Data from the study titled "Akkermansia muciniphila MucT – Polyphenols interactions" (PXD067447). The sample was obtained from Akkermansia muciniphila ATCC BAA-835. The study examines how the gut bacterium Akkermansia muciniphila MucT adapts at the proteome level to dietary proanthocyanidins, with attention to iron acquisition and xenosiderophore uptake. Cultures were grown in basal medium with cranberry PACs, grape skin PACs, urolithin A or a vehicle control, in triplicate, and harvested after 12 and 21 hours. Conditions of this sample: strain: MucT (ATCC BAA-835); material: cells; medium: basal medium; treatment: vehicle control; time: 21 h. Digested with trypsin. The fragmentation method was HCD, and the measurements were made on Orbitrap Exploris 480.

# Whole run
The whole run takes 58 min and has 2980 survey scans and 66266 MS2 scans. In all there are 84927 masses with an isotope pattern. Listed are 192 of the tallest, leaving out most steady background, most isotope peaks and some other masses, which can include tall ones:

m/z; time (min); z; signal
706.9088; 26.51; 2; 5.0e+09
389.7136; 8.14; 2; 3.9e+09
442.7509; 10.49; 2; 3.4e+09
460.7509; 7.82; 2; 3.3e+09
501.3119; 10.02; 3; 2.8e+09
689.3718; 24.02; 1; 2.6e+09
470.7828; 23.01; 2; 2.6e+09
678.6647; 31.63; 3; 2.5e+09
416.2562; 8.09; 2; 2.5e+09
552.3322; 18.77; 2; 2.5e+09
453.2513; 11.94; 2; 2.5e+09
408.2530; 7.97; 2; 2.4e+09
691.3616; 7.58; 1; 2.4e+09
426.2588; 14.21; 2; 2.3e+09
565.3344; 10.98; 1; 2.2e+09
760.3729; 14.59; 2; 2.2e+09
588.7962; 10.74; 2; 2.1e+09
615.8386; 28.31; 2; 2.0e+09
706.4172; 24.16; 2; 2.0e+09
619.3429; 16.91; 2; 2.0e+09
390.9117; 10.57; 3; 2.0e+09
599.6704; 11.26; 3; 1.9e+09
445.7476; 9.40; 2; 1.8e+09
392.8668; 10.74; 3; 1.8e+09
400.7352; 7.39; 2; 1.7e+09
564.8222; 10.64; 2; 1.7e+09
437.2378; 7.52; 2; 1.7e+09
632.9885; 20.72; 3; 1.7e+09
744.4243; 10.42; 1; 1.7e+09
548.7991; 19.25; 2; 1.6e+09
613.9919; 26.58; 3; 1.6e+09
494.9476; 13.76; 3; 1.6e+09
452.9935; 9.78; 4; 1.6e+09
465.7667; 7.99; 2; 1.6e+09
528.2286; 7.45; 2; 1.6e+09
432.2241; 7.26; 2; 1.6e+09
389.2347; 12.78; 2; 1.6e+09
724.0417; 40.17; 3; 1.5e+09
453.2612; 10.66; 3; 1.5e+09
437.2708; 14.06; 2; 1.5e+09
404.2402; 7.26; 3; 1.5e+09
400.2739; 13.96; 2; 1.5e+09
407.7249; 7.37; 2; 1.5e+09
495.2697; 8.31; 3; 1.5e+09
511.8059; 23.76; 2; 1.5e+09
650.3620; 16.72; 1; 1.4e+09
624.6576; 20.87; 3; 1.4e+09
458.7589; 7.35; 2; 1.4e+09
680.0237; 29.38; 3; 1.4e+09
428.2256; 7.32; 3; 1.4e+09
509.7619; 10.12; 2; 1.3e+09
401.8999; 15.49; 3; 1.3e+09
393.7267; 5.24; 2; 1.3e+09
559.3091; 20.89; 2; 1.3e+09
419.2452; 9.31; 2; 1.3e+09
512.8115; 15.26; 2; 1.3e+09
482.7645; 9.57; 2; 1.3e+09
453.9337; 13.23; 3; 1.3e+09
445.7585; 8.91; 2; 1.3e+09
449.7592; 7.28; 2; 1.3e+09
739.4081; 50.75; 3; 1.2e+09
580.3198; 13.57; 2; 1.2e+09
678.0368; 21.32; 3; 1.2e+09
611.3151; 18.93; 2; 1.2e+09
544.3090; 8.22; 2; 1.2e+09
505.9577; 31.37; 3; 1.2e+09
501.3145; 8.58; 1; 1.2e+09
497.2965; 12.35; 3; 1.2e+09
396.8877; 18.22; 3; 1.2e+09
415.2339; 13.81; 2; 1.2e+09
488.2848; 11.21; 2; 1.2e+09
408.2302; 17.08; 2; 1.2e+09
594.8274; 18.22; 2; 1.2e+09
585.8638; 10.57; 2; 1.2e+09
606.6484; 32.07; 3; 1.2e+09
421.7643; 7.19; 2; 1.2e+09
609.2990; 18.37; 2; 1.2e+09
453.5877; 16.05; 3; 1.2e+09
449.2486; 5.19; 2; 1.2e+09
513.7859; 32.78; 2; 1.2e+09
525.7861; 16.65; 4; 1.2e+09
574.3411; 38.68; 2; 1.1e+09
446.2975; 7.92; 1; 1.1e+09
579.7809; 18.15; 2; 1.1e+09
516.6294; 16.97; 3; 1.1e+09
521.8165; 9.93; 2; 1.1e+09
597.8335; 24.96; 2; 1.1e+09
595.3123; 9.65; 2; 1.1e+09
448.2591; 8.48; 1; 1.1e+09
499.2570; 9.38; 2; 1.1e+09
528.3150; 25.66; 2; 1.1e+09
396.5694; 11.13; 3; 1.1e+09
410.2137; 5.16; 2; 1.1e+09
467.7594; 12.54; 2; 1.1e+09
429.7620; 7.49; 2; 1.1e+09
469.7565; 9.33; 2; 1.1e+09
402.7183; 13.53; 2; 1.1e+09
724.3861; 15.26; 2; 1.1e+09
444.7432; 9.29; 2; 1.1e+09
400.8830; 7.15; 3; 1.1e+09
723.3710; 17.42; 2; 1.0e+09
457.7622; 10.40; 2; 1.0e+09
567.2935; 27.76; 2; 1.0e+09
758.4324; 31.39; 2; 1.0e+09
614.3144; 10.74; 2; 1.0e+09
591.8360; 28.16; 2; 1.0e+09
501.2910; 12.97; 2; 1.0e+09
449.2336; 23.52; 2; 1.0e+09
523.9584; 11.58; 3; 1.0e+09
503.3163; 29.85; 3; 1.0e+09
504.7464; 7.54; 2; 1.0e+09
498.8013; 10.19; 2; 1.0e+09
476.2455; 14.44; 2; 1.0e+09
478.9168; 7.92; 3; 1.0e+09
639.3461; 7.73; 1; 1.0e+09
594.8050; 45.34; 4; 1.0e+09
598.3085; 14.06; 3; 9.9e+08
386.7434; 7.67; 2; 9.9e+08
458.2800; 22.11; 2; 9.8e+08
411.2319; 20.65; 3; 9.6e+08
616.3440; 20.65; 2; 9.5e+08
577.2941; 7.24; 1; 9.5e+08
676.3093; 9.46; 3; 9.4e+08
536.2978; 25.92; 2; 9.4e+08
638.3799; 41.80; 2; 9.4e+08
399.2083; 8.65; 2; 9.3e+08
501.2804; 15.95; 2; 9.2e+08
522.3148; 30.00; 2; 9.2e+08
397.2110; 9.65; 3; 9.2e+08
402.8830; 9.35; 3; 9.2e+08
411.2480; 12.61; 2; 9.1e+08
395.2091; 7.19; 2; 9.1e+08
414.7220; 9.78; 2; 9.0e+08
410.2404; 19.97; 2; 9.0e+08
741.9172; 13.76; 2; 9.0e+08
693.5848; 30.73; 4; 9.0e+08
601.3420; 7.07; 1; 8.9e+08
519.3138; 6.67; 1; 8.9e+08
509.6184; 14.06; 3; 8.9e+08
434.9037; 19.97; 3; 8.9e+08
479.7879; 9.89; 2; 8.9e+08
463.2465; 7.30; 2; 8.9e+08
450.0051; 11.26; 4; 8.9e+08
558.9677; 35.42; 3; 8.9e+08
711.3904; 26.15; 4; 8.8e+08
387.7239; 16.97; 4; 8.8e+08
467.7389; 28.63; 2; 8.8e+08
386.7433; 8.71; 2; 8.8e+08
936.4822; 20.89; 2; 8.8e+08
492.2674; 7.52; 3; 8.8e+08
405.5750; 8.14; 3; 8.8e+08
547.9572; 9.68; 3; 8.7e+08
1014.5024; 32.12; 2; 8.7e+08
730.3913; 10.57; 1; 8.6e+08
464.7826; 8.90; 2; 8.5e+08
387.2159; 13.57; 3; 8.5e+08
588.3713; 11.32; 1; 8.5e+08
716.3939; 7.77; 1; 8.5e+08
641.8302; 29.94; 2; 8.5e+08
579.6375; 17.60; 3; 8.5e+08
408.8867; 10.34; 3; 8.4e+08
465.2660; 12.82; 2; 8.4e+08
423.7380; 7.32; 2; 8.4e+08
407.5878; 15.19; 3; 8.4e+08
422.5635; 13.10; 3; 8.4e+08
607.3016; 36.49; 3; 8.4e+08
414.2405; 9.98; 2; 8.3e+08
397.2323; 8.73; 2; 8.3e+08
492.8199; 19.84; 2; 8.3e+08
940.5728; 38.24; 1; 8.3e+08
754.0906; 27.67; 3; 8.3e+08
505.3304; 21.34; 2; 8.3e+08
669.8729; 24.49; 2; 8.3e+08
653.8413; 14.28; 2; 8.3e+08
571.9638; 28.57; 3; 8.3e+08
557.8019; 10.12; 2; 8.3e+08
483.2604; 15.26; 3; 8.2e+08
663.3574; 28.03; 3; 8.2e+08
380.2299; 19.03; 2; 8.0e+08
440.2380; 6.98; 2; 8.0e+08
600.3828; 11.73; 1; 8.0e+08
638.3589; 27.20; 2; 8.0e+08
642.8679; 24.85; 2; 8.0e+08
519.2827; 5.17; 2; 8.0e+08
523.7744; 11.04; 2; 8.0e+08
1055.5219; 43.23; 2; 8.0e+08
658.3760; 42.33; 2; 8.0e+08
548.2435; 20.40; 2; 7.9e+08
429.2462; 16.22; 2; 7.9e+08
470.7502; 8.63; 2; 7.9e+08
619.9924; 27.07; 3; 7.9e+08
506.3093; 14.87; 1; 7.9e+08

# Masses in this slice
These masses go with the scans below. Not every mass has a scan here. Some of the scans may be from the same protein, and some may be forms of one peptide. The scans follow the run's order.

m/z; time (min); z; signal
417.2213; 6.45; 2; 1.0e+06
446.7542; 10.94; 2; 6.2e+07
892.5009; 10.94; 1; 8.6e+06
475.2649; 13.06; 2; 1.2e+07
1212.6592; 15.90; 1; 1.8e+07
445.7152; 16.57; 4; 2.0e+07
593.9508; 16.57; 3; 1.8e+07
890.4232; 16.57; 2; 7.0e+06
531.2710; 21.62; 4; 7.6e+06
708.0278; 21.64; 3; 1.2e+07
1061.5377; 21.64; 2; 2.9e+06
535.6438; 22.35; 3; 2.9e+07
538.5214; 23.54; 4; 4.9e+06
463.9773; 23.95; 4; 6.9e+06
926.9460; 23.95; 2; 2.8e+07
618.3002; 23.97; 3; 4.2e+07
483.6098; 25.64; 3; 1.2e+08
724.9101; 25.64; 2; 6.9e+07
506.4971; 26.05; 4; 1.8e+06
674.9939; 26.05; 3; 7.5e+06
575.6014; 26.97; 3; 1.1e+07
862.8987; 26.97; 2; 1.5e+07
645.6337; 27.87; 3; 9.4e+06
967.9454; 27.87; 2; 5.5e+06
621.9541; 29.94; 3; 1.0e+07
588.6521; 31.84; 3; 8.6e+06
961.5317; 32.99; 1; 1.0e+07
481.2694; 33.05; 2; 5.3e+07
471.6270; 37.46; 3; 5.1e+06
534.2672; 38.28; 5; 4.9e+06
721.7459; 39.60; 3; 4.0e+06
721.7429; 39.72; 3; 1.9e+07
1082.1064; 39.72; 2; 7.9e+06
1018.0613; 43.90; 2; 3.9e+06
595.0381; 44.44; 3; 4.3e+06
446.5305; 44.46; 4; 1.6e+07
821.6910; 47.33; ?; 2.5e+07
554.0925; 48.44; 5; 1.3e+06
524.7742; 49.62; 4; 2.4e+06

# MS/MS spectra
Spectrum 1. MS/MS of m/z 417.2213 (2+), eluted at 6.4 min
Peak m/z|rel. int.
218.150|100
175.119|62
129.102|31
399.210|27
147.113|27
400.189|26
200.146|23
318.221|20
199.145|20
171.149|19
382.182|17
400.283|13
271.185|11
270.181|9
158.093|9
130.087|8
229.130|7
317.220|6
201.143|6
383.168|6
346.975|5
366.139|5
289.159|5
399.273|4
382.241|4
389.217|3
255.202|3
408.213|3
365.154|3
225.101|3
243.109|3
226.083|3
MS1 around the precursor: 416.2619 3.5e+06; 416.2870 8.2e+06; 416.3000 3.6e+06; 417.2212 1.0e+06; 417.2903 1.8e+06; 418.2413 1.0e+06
Shortlist: unknown

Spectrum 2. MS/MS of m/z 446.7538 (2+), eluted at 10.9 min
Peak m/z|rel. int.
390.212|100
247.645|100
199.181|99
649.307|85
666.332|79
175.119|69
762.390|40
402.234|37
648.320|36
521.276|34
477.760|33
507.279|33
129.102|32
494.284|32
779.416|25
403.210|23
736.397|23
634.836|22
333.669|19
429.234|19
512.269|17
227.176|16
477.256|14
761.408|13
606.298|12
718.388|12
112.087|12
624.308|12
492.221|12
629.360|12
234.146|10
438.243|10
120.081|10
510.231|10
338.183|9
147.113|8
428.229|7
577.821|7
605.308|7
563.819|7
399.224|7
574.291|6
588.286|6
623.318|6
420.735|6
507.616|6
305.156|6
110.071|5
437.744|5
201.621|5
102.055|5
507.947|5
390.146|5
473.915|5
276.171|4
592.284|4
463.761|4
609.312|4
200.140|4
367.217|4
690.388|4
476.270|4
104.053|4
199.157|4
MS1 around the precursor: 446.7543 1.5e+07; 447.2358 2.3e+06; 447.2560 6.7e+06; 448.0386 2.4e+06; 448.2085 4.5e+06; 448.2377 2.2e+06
Shortlist:
1. IIGDYRR, 99%
What each peak is: [(390.212, "y6^2"), (199.181, "a2"), (649.307, "y5-NH3"), (666.332, "y5"), (175.119, "y1"), (762.390, "y6-NH3"), (648.320, "y5-H2O"), (494.284, "y3"), (779.416, "y6"), (333.669, "y5^2"), (227.176, "b2"), (477.256, "y3-NH3"), (761.408, "y6-H2O"), (718.388, "b6"), (112.087, "imm. R-NH3"), (492.221, "int. GDYR"), (438.243, "prec-NH3^2"), (399.224, "b4"), (305.156, "y4^2"), (437.744, "prec-H2O^2"), (592.284, "y4-NH3"), (609.312, "y4"), (690.388, "a6"), (476.270, "y3-H2O")]

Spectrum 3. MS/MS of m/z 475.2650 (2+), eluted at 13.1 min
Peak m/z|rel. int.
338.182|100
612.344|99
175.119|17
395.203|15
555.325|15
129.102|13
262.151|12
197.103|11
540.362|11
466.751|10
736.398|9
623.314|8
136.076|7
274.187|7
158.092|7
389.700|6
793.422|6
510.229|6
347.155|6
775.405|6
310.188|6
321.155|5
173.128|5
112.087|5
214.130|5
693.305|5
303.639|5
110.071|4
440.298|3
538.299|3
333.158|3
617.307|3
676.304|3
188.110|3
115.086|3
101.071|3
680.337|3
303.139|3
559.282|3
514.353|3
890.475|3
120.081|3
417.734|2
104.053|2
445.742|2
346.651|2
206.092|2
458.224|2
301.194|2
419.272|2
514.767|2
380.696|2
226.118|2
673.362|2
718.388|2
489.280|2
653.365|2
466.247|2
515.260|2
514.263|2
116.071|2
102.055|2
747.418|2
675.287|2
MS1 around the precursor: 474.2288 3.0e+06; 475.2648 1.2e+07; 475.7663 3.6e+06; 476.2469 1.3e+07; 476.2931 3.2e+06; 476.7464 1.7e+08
Shortlist:
1. GRIIGDYR, 99%
What each peak is: [(338.182, "y2"), (612.344, "b6"), (175.119, "y1"), (197.103, "b2-NH3"), (466.751, "prec-NH3^2"), (736.398, "y6"), (623.314, "y5"), (136.076, "imm. Y"), (158.092, "y1-NH3"), (510.229, "y4"), (775.405, "b7"), (310.188, "b3-NH3"), (321.155, "y2-NH3"), (112.087, "imm. R-NH3"), (214.130, "b2"), (440.298, "b4"), (718.388, "y6-H2O"), (747.418, "a7")]

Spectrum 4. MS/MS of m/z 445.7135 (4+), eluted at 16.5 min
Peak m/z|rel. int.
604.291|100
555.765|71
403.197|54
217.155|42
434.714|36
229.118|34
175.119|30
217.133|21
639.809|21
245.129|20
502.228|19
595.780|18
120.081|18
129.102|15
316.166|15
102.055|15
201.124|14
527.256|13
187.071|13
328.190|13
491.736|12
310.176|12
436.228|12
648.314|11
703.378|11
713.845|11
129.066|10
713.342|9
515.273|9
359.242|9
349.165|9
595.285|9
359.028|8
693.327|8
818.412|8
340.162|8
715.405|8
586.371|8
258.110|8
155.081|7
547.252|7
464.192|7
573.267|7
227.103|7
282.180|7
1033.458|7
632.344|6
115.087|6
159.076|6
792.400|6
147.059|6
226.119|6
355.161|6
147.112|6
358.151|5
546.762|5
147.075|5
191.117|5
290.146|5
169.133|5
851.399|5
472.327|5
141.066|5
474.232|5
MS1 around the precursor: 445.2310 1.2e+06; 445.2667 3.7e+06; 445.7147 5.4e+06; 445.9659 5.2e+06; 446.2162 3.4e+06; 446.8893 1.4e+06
Shortlist:
1. AGEPFAPGANPMHGRDR, 99%
What each peak is: [(604.291, "y11^2"), (555.765, "y10^2"), (403.197, "y11^3"), (434.714, "y7^2"), (175.119, "y1"), (217.133, "int. PF-CO"), (639.809, "y12^2"), (245.129, "int. PF"), (502.228, "b5"), (595.780, "y11-NH3^2"), (120.081, "imm. F"), (316.166, "int. PFA"), (102.055, "imm. E"), (527.256, "y9^2"), (187.071, "int. GE"), (491.736, "y8^2"), (713.845, "y13^2 13C"), (129.066, "b2"), (713.342, "y13^2"), (595.285, "y11-H2O^2"), (340.162, "int. PGAN"), (258.110, "b3"), (155.081, "int. PG"), (547.252, "y10-NH3^2"), (573.267, "b6"), (227.103, "int. EP"), (159.076, "int. GE-CO"), (226.119, "int. APG"), (355.161, "b4"), (546.762, "y10-H2O^2"), (290.146, "y2"), (851.399, "y7-NH3"), (474.232, "a5")]

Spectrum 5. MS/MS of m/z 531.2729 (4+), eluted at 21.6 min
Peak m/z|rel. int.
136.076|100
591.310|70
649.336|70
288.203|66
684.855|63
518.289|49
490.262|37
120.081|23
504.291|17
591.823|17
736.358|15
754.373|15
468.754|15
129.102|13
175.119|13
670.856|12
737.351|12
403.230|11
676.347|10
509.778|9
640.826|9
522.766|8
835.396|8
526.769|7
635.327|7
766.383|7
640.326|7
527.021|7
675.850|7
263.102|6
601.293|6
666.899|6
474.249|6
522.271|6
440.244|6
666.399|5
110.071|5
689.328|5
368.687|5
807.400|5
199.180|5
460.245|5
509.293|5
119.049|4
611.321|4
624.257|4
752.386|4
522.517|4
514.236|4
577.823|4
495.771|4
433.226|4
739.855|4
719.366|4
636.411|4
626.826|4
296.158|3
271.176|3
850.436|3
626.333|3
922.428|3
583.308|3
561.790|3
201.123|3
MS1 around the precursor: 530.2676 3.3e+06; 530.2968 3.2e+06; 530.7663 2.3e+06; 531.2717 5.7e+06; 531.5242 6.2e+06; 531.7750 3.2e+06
Shortlist:
1. IRKTHNEGVFDAYTSDIR, 99%
What each peak is: [(136.076, "imm. Y"), (591.310, "y5"), (649.336, "b11^2"), (288.203, "y2"), (684.855, "b12^2"), (518.289, "b9^2"), (490.262, "y4"), (120.081, "imm. F"), (591.823, "b10^2"), (736.358, "y6-H2O"), (754.373, "y6"), (468.754, "b8^2"), (175.119, "y1"), (737.351, "y6-NH3"), (403.230, "y3"), (676.347, "b12-NH3^2"), (509.778, "b9-NH3^2"), (640.826, "b11-NH3^2"), (526.769, "prec-H2O^4"), (766.383, "b13^2"), (640.326, "b11-H2O^2"), (527.021, "prec-NH3^4"), (675.850, "b12-H2O^2"), (263.102, "int. FD"), (440.244, "b7^2"), (110.071, "imm. H"), (368.687, "y6-H2O^2"), (807.400, "y7-H2O"), (460.245, "b8-NH3^2"), (433.226, "b11^3"), (296.158, "y5^2"), (271.176, "y2-NH3"), (922.428, "y8-H2O"), (583.308, "b10-NH3^2")]

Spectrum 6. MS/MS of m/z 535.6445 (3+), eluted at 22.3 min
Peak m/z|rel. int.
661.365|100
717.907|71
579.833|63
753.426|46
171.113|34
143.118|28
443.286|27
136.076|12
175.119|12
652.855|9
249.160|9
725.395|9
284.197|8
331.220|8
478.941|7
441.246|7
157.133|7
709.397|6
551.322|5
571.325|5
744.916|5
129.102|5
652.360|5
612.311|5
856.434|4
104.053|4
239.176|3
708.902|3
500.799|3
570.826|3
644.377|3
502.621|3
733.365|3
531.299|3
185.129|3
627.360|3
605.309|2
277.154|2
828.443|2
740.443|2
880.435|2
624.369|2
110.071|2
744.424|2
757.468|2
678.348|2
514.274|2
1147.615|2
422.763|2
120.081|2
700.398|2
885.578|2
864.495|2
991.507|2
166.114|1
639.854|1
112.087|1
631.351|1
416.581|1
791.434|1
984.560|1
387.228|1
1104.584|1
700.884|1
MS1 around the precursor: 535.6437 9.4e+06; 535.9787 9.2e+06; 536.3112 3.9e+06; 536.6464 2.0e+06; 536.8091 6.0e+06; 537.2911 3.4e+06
Shortlist:
1. VALYGTDKLIAERR, 99%
What each peak is: [(661.365, "y11^2"), (717.907, "y12^2"), (579.833, "y10^2"), (753.426, "y13^2"), (171.113, "b2"), (143.118, "a2"), (443.286, "y7^2"), (136.076, "imm. Y"), (175.119, "y1"), (652.855, "y11-NH3^2"), (249.160, "int. LY-CO"), (284.197, "b3"), (331.220, "y2"), (478.941, "y12^3"), (441.246, "y11^3"), (157.133, "int. AL-CO"), (709.397, "y12-NH3^2"), (551.322, "y9^2"), (571.325, "y10-NH3^2"), (744.916, "y13-NH3^2"), (652.360, "y11-H2O^2"), (708.902, "y12-H2O^2"), (500.799, "y8^2"), (570.826, "y10-H2O^2"), (502.621, "y13^3"), (531.299, "y4"), (185.129, "int. AL"), (627.360, "y5-NH3"), (277.154, "int. LY"), (740.443, "y6-NH3"), (744.424, "y13-H2O^2"), (757.468, "y6"), (514.274, "y4-NH3"), (166.114, "y2^2"), (112.087, "imm. R-NH3")]

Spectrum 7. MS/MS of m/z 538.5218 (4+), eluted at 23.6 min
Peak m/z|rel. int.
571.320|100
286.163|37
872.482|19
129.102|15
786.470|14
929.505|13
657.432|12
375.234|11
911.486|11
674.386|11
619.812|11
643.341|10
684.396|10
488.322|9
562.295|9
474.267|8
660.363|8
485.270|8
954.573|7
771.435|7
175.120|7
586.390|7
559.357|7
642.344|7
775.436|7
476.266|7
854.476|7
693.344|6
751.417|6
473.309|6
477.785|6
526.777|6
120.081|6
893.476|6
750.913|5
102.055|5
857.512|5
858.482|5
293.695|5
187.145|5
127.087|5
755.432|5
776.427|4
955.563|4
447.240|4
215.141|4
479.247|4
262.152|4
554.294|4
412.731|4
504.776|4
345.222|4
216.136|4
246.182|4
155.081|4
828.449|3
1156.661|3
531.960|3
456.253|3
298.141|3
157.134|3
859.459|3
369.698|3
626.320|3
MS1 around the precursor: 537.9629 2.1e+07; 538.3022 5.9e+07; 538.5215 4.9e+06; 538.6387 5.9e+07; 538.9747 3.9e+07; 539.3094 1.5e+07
Shortlist:
1. KTHNEGVFDAYTSDIRAAR, 90%
What each peak is: [(619.812, "y11^2"), (562.295, "y10^2"), (175.120, "y1"), (586.390, "y5"), (693.344, "y12^2"), (526.777, "y9^2"), (120.081, "imm. F"), (102.055, "imm. E"), (293.695, "y5^2")]
Probable second peptide in the scan: LTDKTTPAEALQVVK [z=3] - b2 215.141, y2 246.182, y4 473.309, y6 657.432, b6 660.363, y7 786.470, b8 828.449, y8 857.512, y11 1156.661

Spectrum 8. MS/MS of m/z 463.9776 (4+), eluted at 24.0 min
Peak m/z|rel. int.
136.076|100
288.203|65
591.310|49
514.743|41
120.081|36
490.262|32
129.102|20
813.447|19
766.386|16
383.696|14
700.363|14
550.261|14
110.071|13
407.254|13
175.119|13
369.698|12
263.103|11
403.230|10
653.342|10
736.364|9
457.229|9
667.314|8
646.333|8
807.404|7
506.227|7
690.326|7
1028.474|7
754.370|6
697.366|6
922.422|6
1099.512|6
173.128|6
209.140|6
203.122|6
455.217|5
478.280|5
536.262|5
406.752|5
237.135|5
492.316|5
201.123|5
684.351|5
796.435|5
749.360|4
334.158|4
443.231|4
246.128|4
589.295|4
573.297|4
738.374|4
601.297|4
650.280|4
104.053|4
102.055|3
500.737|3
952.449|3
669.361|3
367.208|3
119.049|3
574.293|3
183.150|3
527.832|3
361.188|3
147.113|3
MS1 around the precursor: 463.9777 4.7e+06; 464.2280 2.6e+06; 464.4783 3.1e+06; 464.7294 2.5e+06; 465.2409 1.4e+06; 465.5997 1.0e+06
Against scan 5, the neutral mass is about 269.18 Da lighter. The peaks in common include scan 5's y1, y2, y3, y4, y5 and y6. Moved by the same mass, divided by the ion's charge: scan 5's b8^2 to 334.158 (b6^2 here), b9^2 to 383.696 (b7^2 here), b10^2 to 457.229 (b8^2 here), b11^2 to 514.743 (b9^2 here), b12^2 to 550.261 (b10^2 here).
Shortlist:
1. KTHNEGVFDAYTSDIR, 99%
What each peak is: [(136.076, "imm. Y"), (288.203, "y2"), (591.310, "y5"), (514.743, "b9^2"), (120.081, "imm. F"), (490.262, "y4"), (766.386, "b7"), (383.696, "b7^2"), (550.261, "b10^2"), (110.071, "imm. H"), (175.119, "y1"), (263.103, "int. FD"), (403.230, "y3"), (736.364, "y6-H2O"), (457.229, "b8^2"), (667.314, "b6"), (807.404, "y7-H2O"), (506.227, "b9-NH3^2"), (1028.474, "b9"), (754.370, "y6"), (922.422, "y8-H2O"), (1099.512, "b10"), (455.217, "b12^3"), (749.360, "b7-NH3"), (334.158, "b6^2"), (573.297, "y5-H2O"), (102.055, "imm. E"), (367.208, "b3")]

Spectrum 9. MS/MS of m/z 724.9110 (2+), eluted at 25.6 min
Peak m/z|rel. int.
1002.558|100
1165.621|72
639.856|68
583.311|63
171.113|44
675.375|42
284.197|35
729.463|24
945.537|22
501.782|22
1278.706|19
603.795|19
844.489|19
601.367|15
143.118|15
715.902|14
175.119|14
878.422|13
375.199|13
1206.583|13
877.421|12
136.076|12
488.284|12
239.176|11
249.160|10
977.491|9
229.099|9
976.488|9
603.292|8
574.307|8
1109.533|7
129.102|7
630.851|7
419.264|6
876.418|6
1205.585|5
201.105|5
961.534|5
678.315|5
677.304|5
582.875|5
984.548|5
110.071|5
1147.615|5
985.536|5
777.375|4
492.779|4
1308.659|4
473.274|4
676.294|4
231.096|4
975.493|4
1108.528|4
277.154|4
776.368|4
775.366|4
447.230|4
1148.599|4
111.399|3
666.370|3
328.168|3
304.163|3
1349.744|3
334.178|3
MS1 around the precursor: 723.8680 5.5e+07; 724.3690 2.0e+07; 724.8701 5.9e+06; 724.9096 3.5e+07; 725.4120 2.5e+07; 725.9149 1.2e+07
Against scan 6, this peptide measures about 156.10 Da lighter. The peaks in common include that scan's b2, b3 and y1. Moved by the same mass, divided by the ion's charge: that scan's y4 to 375.199 (y3 here), y6 to 601.367 (y5 here), y9^2 to 473.274 (y8^2 here), y10^2 to 501.782 (y9^2 here), y11^2 to 583.311 (y10^2 here).
Shortlist:
1. VALYGTDKLIAER, 99%
What each peak is: [(1002.558, "y9"), (1165.621, "y10"), (639.856, "y11^2"), (583.311, "y10^2"), (171.113, "b2"), (675.375, "y12^2"), (284.197, "b3"), (729.463, "y6"), (945.537, "y8"), (501.782, "y9^2"), (1278.706, "y11"), (844.489, "y7"), (601.367, "y5"), (143.118, "a2"), (715.902, "prec-H2O^2"), (175.119, "y1"), (375.199, "y3"), (136.076, "imm. Y"), (488.284, "y4"), (249.160, "int. LY-CO"), (574.307, "y10-H2O^2"), (630.851, "y11-H2O^2"), (961.534, "b9"), (984.548, "y9-H2O"), (1147.615, "y10-H2O"), (985.536, "y9-NH3"), (492.779, "y9-H2O^2"), (473.274, "y8^2"), (277.154, "int. LY"), (1148.599, "y10-NH3"), (666.370, "y12-H2O^2"), (304.163, "y2"), (1349.744, "y12"), (334.178, "int. LYG")]

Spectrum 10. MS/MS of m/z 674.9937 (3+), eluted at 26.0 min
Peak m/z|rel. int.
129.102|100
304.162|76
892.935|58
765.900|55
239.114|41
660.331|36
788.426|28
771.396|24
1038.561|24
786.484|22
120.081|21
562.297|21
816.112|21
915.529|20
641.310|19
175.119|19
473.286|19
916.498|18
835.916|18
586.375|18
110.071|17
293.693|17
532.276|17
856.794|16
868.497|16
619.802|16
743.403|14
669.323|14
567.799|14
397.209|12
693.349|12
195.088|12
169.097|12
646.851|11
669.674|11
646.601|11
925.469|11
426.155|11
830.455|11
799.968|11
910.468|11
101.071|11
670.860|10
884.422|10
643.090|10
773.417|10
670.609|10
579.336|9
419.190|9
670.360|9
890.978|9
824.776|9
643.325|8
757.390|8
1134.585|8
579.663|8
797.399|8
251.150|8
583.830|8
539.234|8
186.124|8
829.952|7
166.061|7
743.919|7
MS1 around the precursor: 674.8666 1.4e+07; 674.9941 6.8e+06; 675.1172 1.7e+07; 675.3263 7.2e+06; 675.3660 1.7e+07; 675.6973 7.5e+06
Relative to scan 7, the neutral mass is about 128.10 Da lighter. Shared peaks include scan 7's y1, y5^2, y10^2, y11^2 and y12^2.
Shortlist:
1. THNEGVFDAYTSDIRAAR, 99%
What each peak is: [(892.935, "y16^2"), (239.114, "b2"), (788.426, "y7"), (771.396, "y14^2"), (120.081, "imm. F"), (562.297, "y10^2"), (641.310, "y17^3"), (175.119, "y1"), (473.286, "y4"), (835.916, "y15^2"), (586.375, "y5"), (110.071, "imm. H"), (293.693, "y5^2"), (619.802, "y11^2"), (669.323, "prec-NH3^3"), (693.349, "y12^2"), (884.422, "y16-NH3^2")]
Probable second peptide in the scan: KPAKDQEQLKPALDAFQKQIDER [z=4] - y2 304.162, y3 419.190, y4 532.276, y5 660.331, b8 925.469, b9 1038.561, y9 1134.585

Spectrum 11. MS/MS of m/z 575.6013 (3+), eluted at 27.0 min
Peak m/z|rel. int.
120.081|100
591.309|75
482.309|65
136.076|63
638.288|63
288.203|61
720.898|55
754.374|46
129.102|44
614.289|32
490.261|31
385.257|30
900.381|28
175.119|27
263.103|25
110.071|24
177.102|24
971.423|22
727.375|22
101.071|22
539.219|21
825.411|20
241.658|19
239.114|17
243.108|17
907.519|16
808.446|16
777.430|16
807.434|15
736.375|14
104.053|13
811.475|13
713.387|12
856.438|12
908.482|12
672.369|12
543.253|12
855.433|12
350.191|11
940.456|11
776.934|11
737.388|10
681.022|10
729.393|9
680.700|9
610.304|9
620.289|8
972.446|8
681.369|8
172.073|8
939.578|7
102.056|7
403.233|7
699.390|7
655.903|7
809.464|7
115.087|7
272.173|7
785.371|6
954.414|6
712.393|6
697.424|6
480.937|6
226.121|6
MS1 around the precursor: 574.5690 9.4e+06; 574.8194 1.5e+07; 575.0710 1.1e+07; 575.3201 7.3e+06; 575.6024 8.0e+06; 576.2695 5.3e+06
Relative to scan 8, the neutral mass is about 128.10 Da lighter. The peaks in common include that scan's y1, y2, y3, y4, y5 and y6. Shifted by that mass: that scan's b3 to 239.114 (b2 here), b6 to 539.219 (b5 here), b7 to 638.288 (b6 here), b9 to 900.381 (b8 here), b10 to 971.423 (b9 here).
Shortlist:
1. THNEGVFDAYTSDIR, 99%
What each peak is: [(120.081, "imm. F"), (591.309, "y5"), (136.076, "imm. Y"), (638.288, "b6"), (288.203, "y2"), (754.374, "y6"), (490.261, "y4"), (900.381, "b8"), (175.119, "y1"), (263.103, "int. FD"), (110.071, "imm. H"), (971.423, "b9"), (539.219, "b5"), (825.411, "y7"), (239.114, "b2"), (102.056, "imm. E"), (403.233, "y3")]
Probable second peptide in the scan: AGREEALQMLEKKDTLPPIR [z=4] - y3 385.257, y4 482.309, b5 543.253, b6 614.289, b7 727.375, b8 855.433

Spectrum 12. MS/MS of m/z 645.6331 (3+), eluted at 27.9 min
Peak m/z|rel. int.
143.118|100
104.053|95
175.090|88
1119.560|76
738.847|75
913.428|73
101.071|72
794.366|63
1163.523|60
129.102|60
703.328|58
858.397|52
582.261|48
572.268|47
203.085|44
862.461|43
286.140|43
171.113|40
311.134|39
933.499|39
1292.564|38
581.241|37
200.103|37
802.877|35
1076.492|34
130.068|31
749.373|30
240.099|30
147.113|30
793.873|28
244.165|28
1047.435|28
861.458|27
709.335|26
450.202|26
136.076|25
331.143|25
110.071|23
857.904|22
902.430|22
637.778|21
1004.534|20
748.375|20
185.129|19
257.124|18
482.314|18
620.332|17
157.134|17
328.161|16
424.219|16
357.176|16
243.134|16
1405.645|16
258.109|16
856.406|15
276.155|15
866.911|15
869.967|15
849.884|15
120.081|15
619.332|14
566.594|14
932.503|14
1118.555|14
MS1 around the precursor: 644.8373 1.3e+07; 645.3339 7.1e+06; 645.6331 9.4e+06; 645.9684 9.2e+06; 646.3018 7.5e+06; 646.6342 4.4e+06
Shortlist:
1. MAQQALESYGFKMC(+71.04)EK, 90%
What each peak is: [(104.053, "imm. M"), (175.090, "a2"), (738.847, "y12^2"), (913.428, "y7"), (101.071, "imm. Q"), (794.366, "y13-NH3^2"), (1163.523, "y9"), (129.102, "y1-H2O"), (703.328, "y11^2"), (858.397, "y14-NH3^2"), (582.261, "y9^2"), (203.085, "b2"), (1292.564, "y10"), (581.241, "y4"), (200.103, "int. AQ"), (802.877, "y13^2"), (1076.492, "y8"), (130.068, "y2-NH3^2"), (147.113, "y1"), (793.873, "y13-H2O^2"), (709.335, "y5"), (450.202, "y3"), (136.076, "imm. Y"), (331.143, "b3"), (857.904, "y14-H2O^2"), (902.430, "y15^2"), (637.778, "y10-H2O^2"), (185.129, "int. AL"), (257.124, "int. QQ"), (157.134, "int. AL-CO"), (328.161, "int. AQQ"), (243.134, "int. LE"), (1405.645, "y11"), (856.406, "y6"), (276.155, "y2"), (866.911, "y14^2"), (120.081, "imm. F")]

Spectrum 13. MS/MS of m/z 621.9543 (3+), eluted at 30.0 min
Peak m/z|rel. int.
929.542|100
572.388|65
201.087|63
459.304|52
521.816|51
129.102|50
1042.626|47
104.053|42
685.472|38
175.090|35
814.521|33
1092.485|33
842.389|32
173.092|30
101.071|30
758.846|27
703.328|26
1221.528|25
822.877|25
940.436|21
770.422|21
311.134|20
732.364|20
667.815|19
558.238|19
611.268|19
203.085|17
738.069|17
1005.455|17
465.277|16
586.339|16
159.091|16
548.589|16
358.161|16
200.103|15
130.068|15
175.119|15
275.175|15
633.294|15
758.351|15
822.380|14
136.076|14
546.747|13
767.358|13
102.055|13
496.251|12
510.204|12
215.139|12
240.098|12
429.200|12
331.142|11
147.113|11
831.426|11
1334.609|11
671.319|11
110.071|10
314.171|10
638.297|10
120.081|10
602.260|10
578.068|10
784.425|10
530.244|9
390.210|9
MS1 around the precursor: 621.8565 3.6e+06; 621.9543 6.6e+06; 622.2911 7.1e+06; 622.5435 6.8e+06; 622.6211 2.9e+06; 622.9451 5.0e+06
Against scan 12, this peptide measures about 71.04 Da lighter. The peaks in common include scan 12's b2, b3 and y1. Shifted by that mass: that scan's y4 to 510.204, y5 to 638.297, y7 to 842.389, y8 to 1005.455, y9 to 1092.485.
Shortlist:
1. MAQQALESYGFKMCEK, 99%
What each peak is: [(129.102, "y1-H2O"), (104.053, "imm. M"), (175.090, "a2"), (1092.485, "y9"), (842.389, "y7"), (101.071, "imm. Q"), (758.846, "y13-NH3^2"), (703.328, "y12^2"), (1221.528, "y10"), (822.877, "y14-NH3^2"), (667.815, "y11^2"), (611.268, "y10^2"), (203.085, "b2"), (1005.455, "y8"), (130.068, "y2-NH3^2"), (758.351, "y13-H2O^2"), (822.380, "y14-H2O^2"), (136.076, "imm. Y"), (546.747, "y9^2"), (767.358, "y13^2"), (102.055, "imm. E"), (510.204, "y4"), (331.142, "b3"), (147.113, "y1"), (1334.609, "y11"), (638.297, "y5"), (120.081, "imm. F"), (602.260, "y10-H2O^2"), (530.244, "b5")]
Probable second peptide in the scan: AEIDEILGKVR [z=2] - y1 175.119, b2 201.087, b3 314.171, b4 429.200, y4 459.304, b5 558.238, y5 572.388, y6 685.472, y8 929.542, y9 1042.626

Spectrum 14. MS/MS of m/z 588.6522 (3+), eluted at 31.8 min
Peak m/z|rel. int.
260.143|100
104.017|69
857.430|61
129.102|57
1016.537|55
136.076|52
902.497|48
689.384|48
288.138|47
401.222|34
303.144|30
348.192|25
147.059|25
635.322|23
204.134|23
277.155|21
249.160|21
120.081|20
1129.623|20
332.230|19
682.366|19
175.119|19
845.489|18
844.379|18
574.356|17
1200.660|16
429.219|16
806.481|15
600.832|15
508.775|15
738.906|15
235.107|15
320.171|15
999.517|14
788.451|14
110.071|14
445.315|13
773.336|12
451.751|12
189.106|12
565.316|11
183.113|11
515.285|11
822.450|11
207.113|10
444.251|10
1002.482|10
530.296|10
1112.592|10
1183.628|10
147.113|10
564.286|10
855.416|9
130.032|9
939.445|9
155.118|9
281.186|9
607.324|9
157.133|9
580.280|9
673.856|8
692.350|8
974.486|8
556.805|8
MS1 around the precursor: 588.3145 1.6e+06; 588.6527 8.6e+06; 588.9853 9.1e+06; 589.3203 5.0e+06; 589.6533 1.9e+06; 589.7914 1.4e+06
Shortlist:
1. C(+71.04)LLYALNGGVDELKGK, 70%
2. none of these, 30%
What each peak is: [(260.143, "a2"), (129.102, "y1-H2O"), (1016.537, "y10"), (136.076, "imm. Y"), (902.497, "y9"), (689.384, "y6"), (288.138, "b2"), (401.222, "b3"), (348.192, "int. LYA"), (147.059, "a1"), (635.322, "b5"), (204.134, "y2"), (277.155, "int. LY"), (249.160, "int. LY-CO"), (1129.623, "y11"), (332.230, "y3"), (682.366, "y13^2"), (574.356, "y5"), (1200.660, "y12"), (600.832, "y12^2"), (508.775, "y10^2"), (738.906, "y14^2"), (235.107, "int. YA"), (999.517, "y10-NH3"), (788.451, "y7"), (445.315, "y4"), (451.751, "y9^2"), (565.316, "y11^2"), (207.113, "int. YA-CO"), (1112.592, "y11-NH3"), (1183.628, "y12-NH3"), (147.113, "y1"), (564.286, "b4"), (607.324, "a5"), (673.856, "y13-NH3^2"), (556.805, "y11-NH3^2")]

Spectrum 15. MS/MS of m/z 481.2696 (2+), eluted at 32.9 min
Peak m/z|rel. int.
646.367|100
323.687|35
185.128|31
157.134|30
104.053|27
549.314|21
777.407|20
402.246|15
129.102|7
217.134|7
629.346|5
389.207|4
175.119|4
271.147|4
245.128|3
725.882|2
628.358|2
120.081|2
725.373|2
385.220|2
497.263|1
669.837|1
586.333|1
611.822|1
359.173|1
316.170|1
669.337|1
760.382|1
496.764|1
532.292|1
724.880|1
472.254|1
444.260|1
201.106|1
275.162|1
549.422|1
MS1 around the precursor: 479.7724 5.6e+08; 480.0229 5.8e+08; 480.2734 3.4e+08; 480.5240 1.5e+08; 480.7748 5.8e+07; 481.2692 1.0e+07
Shortlist:
1. ALMPFGGLR, 99%
What each peak is: [(646.367, "y6"), (323.687, "y6^2"), (185.128, "b2"), (157.134, "a2"), (104.053, "imm. M"), (549.314, "y5"), (777.407, "y7"), (402.246, "y4"), (217.134, "int. PF-CO"), (629.346, "y6-NH3"), (389.207, "y7^2"), (175.119, "y1"), (245.128, "int. PF"), (120.081, "imm. F"), (385.220, "y4-NH3"), (359.173, "int. PFGG"), (316.170, "b3"), (760.382, "y7-NH3"), (532.292, "y5-NH3"), (472.254, "int. PFGGL"), (275.162, "y5^2")]

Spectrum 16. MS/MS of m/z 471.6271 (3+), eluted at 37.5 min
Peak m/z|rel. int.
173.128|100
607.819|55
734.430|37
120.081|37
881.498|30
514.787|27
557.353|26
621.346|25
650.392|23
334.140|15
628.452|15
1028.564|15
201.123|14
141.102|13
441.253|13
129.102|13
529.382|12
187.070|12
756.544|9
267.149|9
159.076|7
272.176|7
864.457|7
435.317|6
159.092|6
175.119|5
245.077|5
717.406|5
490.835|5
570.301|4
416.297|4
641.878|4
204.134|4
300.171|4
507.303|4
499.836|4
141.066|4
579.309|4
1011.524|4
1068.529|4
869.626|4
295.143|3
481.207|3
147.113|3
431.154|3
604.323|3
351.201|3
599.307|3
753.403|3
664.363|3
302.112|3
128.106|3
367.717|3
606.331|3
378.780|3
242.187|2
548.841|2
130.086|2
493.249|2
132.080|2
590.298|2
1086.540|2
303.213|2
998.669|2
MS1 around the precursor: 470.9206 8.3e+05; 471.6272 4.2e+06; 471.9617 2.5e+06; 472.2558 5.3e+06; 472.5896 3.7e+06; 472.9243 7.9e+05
Shortlist:
1. LWDELKVLLKR, 99%
What each peak is: [(557.353, "y9^2"), (650.392, "y10^2"), (628.452, "y5"), (529.382, "y4"), (756.544, "y6"), (272.176, "a2"), (435.317, "y7^2"), (159.092, "imm. W"), (175.119, "y1"), (490.835, "y8-H2O^2"), (416.297, "y3"), (641.878, "y10-NH3^2"), (300.171, "b2"), (499.836, "y8^2"), (869.626, "y7"), (431.154, "int. WDE"), (378.780, "y6^2"), (548.841, "y9-NH3^2"), (303.213, "y2"), (998.669, "y8")]
Probable second peptide in the scan: SLGEFFLNRFGK [z=3] - y1 147.113, b2 201.123, y2 204.134, y3 351.201, y4 507.303, y5 621.346, y6 734.430, y7 881.498, y8 1028.564

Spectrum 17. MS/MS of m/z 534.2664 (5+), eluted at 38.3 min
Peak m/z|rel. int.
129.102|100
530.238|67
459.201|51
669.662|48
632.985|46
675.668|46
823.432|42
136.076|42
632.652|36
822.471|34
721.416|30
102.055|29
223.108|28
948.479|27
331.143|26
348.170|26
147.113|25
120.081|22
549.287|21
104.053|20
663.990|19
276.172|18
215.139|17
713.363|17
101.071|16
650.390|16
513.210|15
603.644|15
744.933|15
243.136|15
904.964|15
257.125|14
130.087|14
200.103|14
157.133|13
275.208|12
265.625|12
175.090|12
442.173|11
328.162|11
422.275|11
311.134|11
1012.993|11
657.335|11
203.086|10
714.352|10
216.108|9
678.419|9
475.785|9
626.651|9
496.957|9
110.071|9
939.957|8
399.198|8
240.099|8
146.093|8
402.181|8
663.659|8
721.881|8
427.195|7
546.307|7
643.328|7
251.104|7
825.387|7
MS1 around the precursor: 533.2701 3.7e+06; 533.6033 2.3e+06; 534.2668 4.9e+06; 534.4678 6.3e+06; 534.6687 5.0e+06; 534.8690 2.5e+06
Against scan 13, the neutral mass is about 803.45 Da heavier. The peaks in common include scan 13's b2, b3, b5 and y1. Moved by the same mass, divided by the ion's charge: scan 13's y9^2 to 948.479 (y16^2 here), y10^2 to 1012.993 (y17^2 here).
Shortlist:
1. MAQQALESYGFKMCEKTADIFKK, 99%
What each peak is: [(129.102, "y1-H2O"), (530.238, "b5"), (459.201, "b4"), (632.985, "y16^3 13C"), (675.668, "y17^3"), (823.432, "y14^2"), (136.076, "imm. Y"), (632.652, "y16^3"), (822.471, "y7"), (721.416, "y6"), (102.055, "imm. E"), (223.108, "int. SY-CO"), (948.479, "y16^2"), (331.143, "b3"), (147.113, "y1"), (120.081, "imm. F"), (549.287, "y14^3"), (104.053, "imm. M"), (276.172, "int. FK"), (215.139, "int. LE-CO"), (713.363, "y18^3"), (101.071, "imm. Q"), (650.390, "y5"), (513.210, "b5-NH3"), (603.644, "y15^3"), (243.136, "int. LE"), (904.964, "y15^2"), (257.125, "int. QQ"), (130.087, "y1-NH3"), (200.103, "int. AQ"), (275.208, "y2"), (175.090, "a2"), (442.173, "b4-NH3"), (328.162, "int. AQQ"), (422.275, "y3"), (1012.993, "y17^2"), (657.335, "y11^2"), (203.086, "b2"), (475.785, "y8^2"), (939.957, "y16-NH3^2"), (399.198, "int. AQQA"), (643.328, "b6"), (251.104, "int. SY")]

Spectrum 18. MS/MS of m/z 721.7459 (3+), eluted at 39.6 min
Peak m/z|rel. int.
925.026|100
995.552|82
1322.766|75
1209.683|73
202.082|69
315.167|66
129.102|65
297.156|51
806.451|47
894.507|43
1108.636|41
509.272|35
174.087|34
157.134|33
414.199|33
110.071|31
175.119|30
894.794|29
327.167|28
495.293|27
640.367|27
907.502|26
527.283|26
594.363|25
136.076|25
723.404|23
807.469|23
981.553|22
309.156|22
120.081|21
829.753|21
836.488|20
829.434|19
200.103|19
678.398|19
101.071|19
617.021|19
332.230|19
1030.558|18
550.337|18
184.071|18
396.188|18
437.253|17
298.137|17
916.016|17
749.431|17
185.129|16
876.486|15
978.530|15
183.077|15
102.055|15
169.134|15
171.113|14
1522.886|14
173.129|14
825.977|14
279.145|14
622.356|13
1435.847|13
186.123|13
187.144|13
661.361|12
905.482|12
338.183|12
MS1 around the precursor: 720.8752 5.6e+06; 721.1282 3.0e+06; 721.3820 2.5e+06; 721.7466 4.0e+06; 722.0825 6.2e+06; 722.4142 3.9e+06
Shortlist:
1. NSLPTQSILTITSNVVYGKK, 90%
What each peak is: [(925.026, "y17^2"), (995.552, "y9"), (1322.766, "y12"), (1209.683, "y11"), (202.082, "b2"), (315.167, "b3"), (129.102, "y1-H2O"), (297.156, "b3-H2O"), (894.507, "y8"), (1108.636, "y10"), (174.087, "a2"), (414.199, "int. PTQS"), (327.167, "int. PTQ"), (495.293, "y4"), (640.367, "int. PTQSIL"), (527.283, "int. PTQSI"), (594.363, "y5"), (136.076, "imm. Y"), (807.469, "y7"), (309.156, "int. PTQ-H2O"), (101.071, "imm. Q"), (617.021, "y17^3"), (332.230, "y3"), (184.071, "b2-H2O"), (298.137, "b3-NH3"), (916.016, "y17-H2O^2"), (978.530, "y9-NH3"), (1522.886, "y14"), (825.977, "y15^2"), (1435.847, "y13"), (186.123, "int. GK")]

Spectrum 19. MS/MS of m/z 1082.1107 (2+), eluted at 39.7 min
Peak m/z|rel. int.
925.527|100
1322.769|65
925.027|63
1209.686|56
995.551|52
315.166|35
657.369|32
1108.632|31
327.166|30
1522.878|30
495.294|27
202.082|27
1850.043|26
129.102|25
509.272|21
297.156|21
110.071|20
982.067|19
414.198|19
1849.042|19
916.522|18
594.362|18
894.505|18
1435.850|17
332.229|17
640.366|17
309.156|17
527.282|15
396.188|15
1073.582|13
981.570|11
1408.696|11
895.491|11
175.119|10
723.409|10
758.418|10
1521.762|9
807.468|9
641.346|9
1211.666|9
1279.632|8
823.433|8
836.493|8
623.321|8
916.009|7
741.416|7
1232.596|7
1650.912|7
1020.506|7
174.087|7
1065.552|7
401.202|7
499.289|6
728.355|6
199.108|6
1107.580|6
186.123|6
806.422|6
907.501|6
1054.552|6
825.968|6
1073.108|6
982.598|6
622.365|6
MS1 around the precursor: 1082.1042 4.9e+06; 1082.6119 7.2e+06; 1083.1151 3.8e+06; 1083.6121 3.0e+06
The same neutral mass as scan 18, in a different charge state and at about the same time. Recurring here: scan 18's y9, y10, y11, y12, y13, y14, y15^2 and y17^2.
Shortlist:
1. NSLPTQSILTITSNVVYGKK, 99%
What each peak is: [(925.527, "y17^2 13C"), (1322.769, "y12"), (925.027, "y17^2"), (1209.686, "y11"), (995.551, "y9"), (315.166, "b3"), (1108.632, "y10"), (327.166, "int. PTQ"), (1522.878, "y14"), (495.294, "y4"), (202.082, "b2"), (1850.043, "y17 13C"), (129.102, "y1-H2O"), (297.156, "b3-H2O"), (982.067, "y18^2 13C"), (414.198, "int. PTQS"), (1849.042, "y17"), (916.522, "y17-NH3^2"), (594.362, "y5"), (894.505, "y8"), (1435.850, "y13"), (332.229, "y3"), (640.366, "int. PTQSIL"), (309.156, "int. PTQ-H2O"), (527.282, "int. PTQSI"), (1073.582, "prec-NH3^2"), (981.570, "y18^2"), (807.468, "y7"), (823.433, "b8-H2O"), (623.321, "b6-H2O"), (916.009, "y17-H2O^2"), (174.087, "a2"), (728.355, "b7"), (199.108, "int. PT"), (186.123, "int. GK"), (825.968, "y15^2"), (1073.108, "prec-H2O^2")]

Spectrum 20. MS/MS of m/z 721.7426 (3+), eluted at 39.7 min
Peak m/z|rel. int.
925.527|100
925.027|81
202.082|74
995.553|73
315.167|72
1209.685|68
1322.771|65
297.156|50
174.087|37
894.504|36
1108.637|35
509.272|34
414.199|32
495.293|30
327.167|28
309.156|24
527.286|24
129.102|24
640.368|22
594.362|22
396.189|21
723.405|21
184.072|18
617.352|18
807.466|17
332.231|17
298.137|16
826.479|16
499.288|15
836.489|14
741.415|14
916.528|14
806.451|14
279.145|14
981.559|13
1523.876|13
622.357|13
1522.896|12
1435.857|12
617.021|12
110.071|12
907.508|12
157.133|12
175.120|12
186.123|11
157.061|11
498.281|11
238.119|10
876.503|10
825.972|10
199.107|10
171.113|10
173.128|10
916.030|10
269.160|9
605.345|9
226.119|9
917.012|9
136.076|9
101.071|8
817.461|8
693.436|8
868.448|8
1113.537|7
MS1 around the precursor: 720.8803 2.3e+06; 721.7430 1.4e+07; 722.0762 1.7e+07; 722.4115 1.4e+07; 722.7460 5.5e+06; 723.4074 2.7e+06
Same neutral mass as scan 19, at another charge and at about the same time. Recurring here: scan 19's y10, y11, y12, y13, y14, y15^2, y17^2 and y18^2.
Shortlist:
1. NSLPTQSILTITSNVVYGKK, 99%
What each peak is: [(925.527, "y17^2 13C"), (925.027, "y17^2"), (202.082, "b2"), (995.553, "y9"), (315.167, "b3"), (1209.685, "y11"), (1322.771, "y12"), (297.156, "b3-H2O"), (174.087, "a2"), (894.504, "y8"), (1108.637, "y10"), (414.199, "int. PTQS"), (495.293, "y4"), (327.167, "int. PTQ"), (309.156, "int. PTQ-H2O"), (527.286, "int. PTQSI"), (129.102, "y1-H2O"), (640.368, "int. PTQSIL"), (594.362, "y5"), (184.072, "b2-H2O"), (617.352, "y17^3 13C"), (807.466, "y7"), (332.231, "y3"), (298.137, "b3-NH3"), (826.479, "y15^2 13C"), (916.528, "y17-H2O^2 13C"), (981.559, "y18^2"), (1522.896, "y14"), (1435.857, "y13"), (617.021, "y17^3"), (186.123, "int. GK"), (498.281, "y9^2"), (876.503, "y16^2"), (825.972, "y15^2"), (199.107, "int. PT"), (171.113, "int. PT-CO"), (916.030, "y17-H2O^2"), (605.345, "y11^2"), (136.076, "imm. Y"), (101.071, "imm. Q"), (817.461, "y15-NH3^2"), (693.436, "y6")]

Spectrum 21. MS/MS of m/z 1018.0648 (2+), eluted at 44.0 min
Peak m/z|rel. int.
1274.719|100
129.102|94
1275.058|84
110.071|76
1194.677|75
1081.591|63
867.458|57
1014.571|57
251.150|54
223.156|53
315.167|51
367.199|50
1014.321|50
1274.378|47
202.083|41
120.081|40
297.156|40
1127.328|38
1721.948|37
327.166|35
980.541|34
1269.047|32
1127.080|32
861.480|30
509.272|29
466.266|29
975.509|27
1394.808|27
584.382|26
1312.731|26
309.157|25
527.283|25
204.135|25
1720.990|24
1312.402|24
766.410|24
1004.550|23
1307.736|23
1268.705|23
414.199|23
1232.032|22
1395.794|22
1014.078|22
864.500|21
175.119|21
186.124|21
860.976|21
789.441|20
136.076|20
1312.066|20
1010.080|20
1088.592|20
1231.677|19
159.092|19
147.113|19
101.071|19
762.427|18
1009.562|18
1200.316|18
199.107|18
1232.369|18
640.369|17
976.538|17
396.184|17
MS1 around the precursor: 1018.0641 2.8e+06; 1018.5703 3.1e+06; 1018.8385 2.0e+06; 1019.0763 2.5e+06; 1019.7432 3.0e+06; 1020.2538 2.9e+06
Against scan 20, this peptide measures about 128.09 Da lighter. Recurring here: that scan's b2 and b3. Shifted by that mass: scan 20's y3 to 204.135 (y2 here), y4 to 367.199 (y3 here), y5 to 466.266 (y4 here), y8 to 766.410 (y7 here), y9 to 867.458 (y8 here).
Shortlist:
1. NSLPTQSILTITSNVVYGK, 90%
What each peak is: [(129.102, "y1-H2O"), (1194.677, "y11"), (1081.591, "y10"), (867.458, "y8"), (315.167, "b3"), (367.199, "y3"), (202.083, "b2"), (297.156, "b3-H2O"), (327.166, "int. PTQ"), (980.541, "y9"), (861.480, "y16^2 13C"), (466.266, "y4"), (309.157, "int. PTQ-H2O"), (527.283, "int. PTQSI"), (204.135, "y2"), (766.410, "y7"), (414.199, "int. PTQS"), (186.124, "y2-H2O"), (860.976, "y16^2"), (136.076, "imm. Y"), (147.113, "y1"), (101.071, "imm. Q"), (640.369, "int. PTQSIL")]

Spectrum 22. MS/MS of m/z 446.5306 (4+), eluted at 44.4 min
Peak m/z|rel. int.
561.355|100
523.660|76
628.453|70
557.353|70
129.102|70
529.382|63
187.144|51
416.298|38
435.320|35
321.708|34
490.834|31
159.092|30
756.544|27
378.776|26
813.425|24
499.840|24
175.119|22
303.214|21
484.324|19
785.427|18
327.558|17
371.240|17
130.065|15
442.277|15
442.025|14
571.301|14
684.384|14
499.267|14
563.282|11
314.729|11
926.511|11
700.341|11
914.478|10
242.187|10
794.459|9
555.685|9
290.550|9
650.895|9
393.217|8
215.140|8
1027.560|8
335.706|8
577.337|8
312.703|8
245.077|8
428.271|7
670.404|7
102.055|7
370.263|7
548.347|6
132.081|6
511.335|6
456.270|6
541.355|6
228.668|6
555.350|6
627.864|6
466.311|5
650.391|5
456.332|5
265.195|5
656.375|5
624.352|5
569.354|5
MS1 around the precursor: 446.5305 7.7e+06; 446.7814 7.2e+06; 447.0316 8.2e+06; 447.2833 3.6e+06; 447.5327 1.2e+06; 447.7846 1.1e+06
Relative to scan 16, the neutral mass is about 370.23 Da heavier. Recurring here: that scan's y4, y5, y6, y6^2, y7^2, y8^2, y9^2 and y10^2. Moved by the same mass: that scan's b2 to 670.404 (b5 here).
Shortlist:
1. TLRLWDELKVLLKR, 99%
What each peak is: [(561.355, "y13^3"), (523.660, "y12^3"), (628.453, "y5"), (557.353, "y9^2"), (529.382, "y4"), (187.144, "a2"), (416.298, "y3"), (435.320, "y7^2"), (490.834, "y8-H2O^2"), (159.092, "imm. W"), (756.544, "y6"), (378.776, "y6^2"), (499.840, "y8^2"), (175.119, "y1"), (303.214, "y2"), (484.324, "b4"), (785.427, "b6"), (371.240, "b3"), (442.277, "prec-NH3^4"), (442.025, "prec-H2O^4"), (571.301, "int. RLWD"), (314.729, "y5^2"), (914.478, "b7"), (242.187, "int. LK"), (290.550, "y7^3"), (650.895, "y10^2 13C"), (393.217, "b6^2"), (215.140, "b2"), (1027.560, "b8"), (335.706, "b5^2"), (245.077, "int. DE"), (670.404, "b5"), (102.055, "imm. E"), (370.263, "y6-NH3^2"), (548.347, "y9-H2O^2"), (456.270, "int. RLW"), (627.864, "b10^2"), (466.311, "b4-H2O"), (650.391, "y10^2"), (456.332, "a4"), (265.195, "y4^2"), (569.354, "int. LRLW")]

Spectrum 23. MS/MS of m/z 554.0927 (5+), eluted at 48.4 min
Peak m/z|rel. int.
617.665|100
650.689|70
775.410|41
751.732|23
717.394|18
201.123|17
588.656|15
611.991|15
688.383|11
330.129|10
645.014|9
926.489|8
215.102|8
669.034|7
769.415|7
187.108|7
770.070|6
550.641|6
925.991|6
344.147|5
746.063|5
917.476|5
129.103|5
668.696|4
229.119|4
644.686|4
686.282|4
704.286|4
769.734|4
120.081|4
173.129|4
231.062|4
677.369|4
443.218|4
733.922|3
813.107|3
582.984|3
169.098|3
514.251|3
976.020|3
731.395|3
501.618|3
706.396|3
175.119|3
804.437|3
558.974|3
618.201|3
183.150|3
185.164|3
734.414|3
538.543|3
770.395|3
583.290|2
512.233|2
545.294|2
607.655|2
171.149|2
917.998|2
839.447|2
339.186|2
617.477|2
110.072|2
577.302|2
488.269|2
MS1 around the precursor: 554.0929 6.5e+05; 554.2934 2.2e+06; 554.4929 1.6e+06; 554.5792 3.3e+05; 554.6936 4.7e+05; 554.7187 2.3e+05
Shortlist:
1. VDDIACSLVSNFMEKLRRLHTYR, 99%
What each peak is: [(617.665, "y14^3"), (650.689, "y15^3"), (775.410, "y19^3"), (751.732, "y18^3"), (717.394, "y17^3"), (201.123, "int. SL"), (588.656, "y13^3"), (688.383, "y16^3"), (330.129, "b3"), (926.489, "y14^2 13C"), (215.102, "b2"), (187.108, "a2"), (550.641, "y12^3"), (925.991, "y14^2"), (344.147, "int. DDI"), (917.476, "y14-NH3^2"), (229.119, "int. DI"), (686.282, "b7-H2O"), (704.286, "b7"), (120.081, "imm. F"), (173.129, "int. SL-CO"), (231.062, "int. DD"), (443.218, "b4"), (813.107, "y20^3"), (514.251, "b5"), (501.618, "y11^3"), (175.119, "y1"), (110.072, "imm. H"), (488.269, "y20^5")]

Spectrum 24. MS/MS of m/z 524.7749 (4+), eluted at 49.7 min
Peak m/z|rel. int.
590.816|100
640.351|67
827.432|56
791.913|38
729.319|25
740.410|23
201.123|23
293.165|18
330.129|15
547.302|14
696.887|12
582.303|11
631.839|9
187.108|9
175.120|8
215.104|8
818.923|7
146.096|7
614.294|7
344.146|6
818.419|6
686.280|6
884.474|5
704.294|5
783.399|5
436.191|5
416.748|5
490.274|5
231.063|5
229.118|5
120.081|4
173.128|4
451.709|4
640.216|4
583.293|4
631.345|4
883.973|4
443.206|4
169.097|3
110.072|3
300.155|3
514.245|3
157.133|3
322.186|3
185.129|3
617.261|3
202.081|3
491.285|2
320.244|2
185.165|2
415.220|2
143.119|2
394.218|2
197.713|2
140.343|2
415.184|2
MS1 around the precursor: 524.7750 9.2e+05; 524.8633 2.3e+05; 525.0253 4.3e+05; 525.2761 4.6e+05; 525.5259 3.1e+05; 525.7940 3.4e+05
Against scan 23, the neutral mass is about 670.36 Da lighter. Recurring here: scan 23's b2, b3, b5, b7 and y1. Moved by the same mass, divided by the ion's charge: scan 23's y14^2 to 590.816 (y9^2 here), y14^3 to 394.218 (y9^3 here).
Shortlist:
1. VDDIACSLVSNFMEKLRR, 99%
What each peak is: [(590.816, "y9^2"), (640.351, "y10^2"), (827.432, "y14^2"), (791.913, "y13^2"), (740.410, "y12^2"), (201.123, "int. SL"), (330.129, "b3"), (547.302, "y8^2"), (696.887, "y11^2"), (582.303, "y9-NH3^2"), (631.839, "y10-NH3^2"), (187.108, "a2"), (175.120, "y1"), (215.104, "b2"), (818.923, "y14-NH3^2"), (344.146, "int. DDI"), (818.419, "y14-H2O^2"), (686.280, "b7-H2O"), (884.474, "y15^2 13C"), (704.294, "b7"), (783.399, "y13-NH3^2"), (416.748, "y6^2"), (490.274, "y7^2"), (231.063, "int. DD"), (229.118, "int. DI"), (120.081, "imm. F"), (173.128, "int. SL-CO"), (631.345, "y10-H2O^2"), (883.973, "y15^2"), (443.206, "b4"), (300.155, "int. DIA"), (514.245, "b5"), (157.133, "int. IA-CO"), (185.129, "int. IA"), (617.261, "b6"), (202.081, "int. SN"), (415.220, "a4"), (394.218, "y9^3"), (415.184, "int. DDIA")]

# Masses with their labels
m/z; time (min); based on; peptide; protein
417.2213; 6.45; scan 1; unlabelled; -
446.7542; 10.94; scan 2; IIGDYRR; Formate acetyltransferase (B2ULH7)
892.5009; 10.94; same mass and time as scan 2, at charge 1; IIGDYRR; Formate acetyltransferase (B2ULH7)
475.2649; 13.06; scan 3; GRIIGDYR; Formate acetyltransferase (B2ULH7)
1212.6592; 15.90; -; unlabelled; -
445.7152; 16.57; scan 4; AGEPFAPGANPMHGRDR; Formate acetyltransferase (B2ULH7)
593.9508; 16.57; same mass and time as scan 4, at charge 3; AGEPFAPGANPMHGRDR; Formate acetyltransferase (B2ULH7)
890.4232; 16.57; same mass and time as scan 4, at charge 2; AGEPFAPGANPMHGRDR; Formate acetyltransferase (B2ULH7)
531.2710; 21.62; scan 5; IRKTHNEGVFDAYTSDIR; Formate acetyltransferase (B2ULH7)
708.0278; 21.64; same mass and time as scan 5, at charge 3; IRKTHNEGVFDAYTSDIR; Formate acetyltransferase (B2ULH7)
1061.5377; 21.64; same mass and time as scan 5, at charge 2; IRKTHNEGVFDAYTSDIR; Formate acetyltransferase (B2ULH7)
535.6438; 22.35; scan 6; VALYGTDKLIAERR; Formate acetyltransferase (B2ULH7)
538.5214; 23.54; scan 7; KTHNEGVFDAYTSDIRAAR; Formate acetyltransferase (B2ULH7)
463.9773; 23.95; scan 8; KTHNEGVFDAYTSDIR; Formate acetyltransferase (B2ULH7)
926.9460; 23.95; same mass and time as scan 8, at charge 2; KTHNEGVFDAYTSDIR; Formate acetyltransferase (B2ULH7)
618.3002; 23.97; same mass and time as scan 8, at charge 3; KTHNEGVFDAYTSDIR; Formate acetyltransferase (B2ULH7)
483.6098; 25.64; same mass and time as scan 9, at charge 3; VALYGTDKLIAER; Formate acetyltransferase (B2ULH7)
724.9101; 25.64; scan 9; VALYGTDKLIAER; Formate acetyltransferase (B2ULH7)
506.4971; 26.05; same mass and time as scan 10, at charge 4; THNEGVFDAYTSDIRAAR; Formate acetyltransferase (B2ULH7)
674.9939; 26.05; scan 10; THNEGVFDAYTSDIRAAR; Formate acetyltransferase (B2ULH7)
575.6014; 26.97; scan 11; THNEGVFDAYTSDIR; Formate acetyltransferase (B2ULH7)
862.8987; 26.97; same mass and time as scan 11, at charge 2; THNEGVFDAYTSDIR; Formate acetyltransferase (B2ULH7)
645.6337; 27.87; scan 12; MAQQALESYGFKMC(+71.04)EK; Formate acetyltransferase (B2ULH7)
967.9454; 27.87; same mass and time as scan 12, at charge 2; MAQQALESYGFKMC(+71.04)EK; Formate acetyltransferase (B2ULH7)
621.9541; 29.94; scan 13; MAQQALESYGFKMCEK; Formate acetyltransferase (B2ULH7)
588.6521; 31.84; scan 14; C(+71.04)LLYALNGGVDELKGK (uncertain); Formate acetyltransferase (B2ULH7), if the peptide is right
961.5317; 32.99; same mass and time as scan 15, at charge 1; ALMPFGGLR; Formate acetyltransferase (B2ULH7)
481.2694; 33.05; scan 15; ALMPFGGLR; Formate acetyltransferase (B2ULH7)
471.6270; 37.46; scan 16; LWDELKVLLKR; Formate acetyltransferase (B2ULH7)
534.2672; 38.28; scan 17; MAQQALESYGFKMCEKTADIFKK; Formate acetyltransferase (B2ULH7)
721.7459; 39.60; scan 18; NSLPTQSILTITSNVVYGKK; Formate acetyltransferase (B2ULH7)
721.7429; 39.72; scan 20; NSLPTQSILTITSNVVYGKK; Formate acetyltransferase (B2ULH7)
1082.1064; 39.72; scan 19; NSLPTQSILTITSNVVYGKK; Formate acetyltransferase (B2ULH7)
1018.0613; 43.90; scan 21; NSLPTQSILTITSNVVYGK; Formate acetyltransferase (B2ULH7)
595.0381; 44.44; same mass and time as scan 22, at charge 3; TLRLWDELKVLLKR; Formate acetyltransferase (B2ULH7)
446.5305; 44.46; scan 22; TLRLWDELKVLLKR; Formate acetyltransferase (B2ULH7)
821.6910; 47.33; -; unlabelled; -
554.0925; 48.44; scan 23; VDDIACSLVSNFMEKLRRLHTYR; Formate acetyltransferase (B2ULH7)
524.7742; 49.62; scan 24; VDDIACSLVSNFMEKLRR; Formate acetyltransferase (B2ULH7)

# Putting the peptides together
- Scans 2, 3, 4, 5, 6, 7, 8, 9, 10, 11, 12, 13, 15, 16, 17, 18, 19, 20, 21, 22, 23 and 24: 19 peptides of Formate acetyltransferase (Amuc_1543, B2ULH7). These scans cover residues 57-70, 115-167, 182-204, 575-617 and 627-643 of its 755 residues. Scan 14 may belong here too.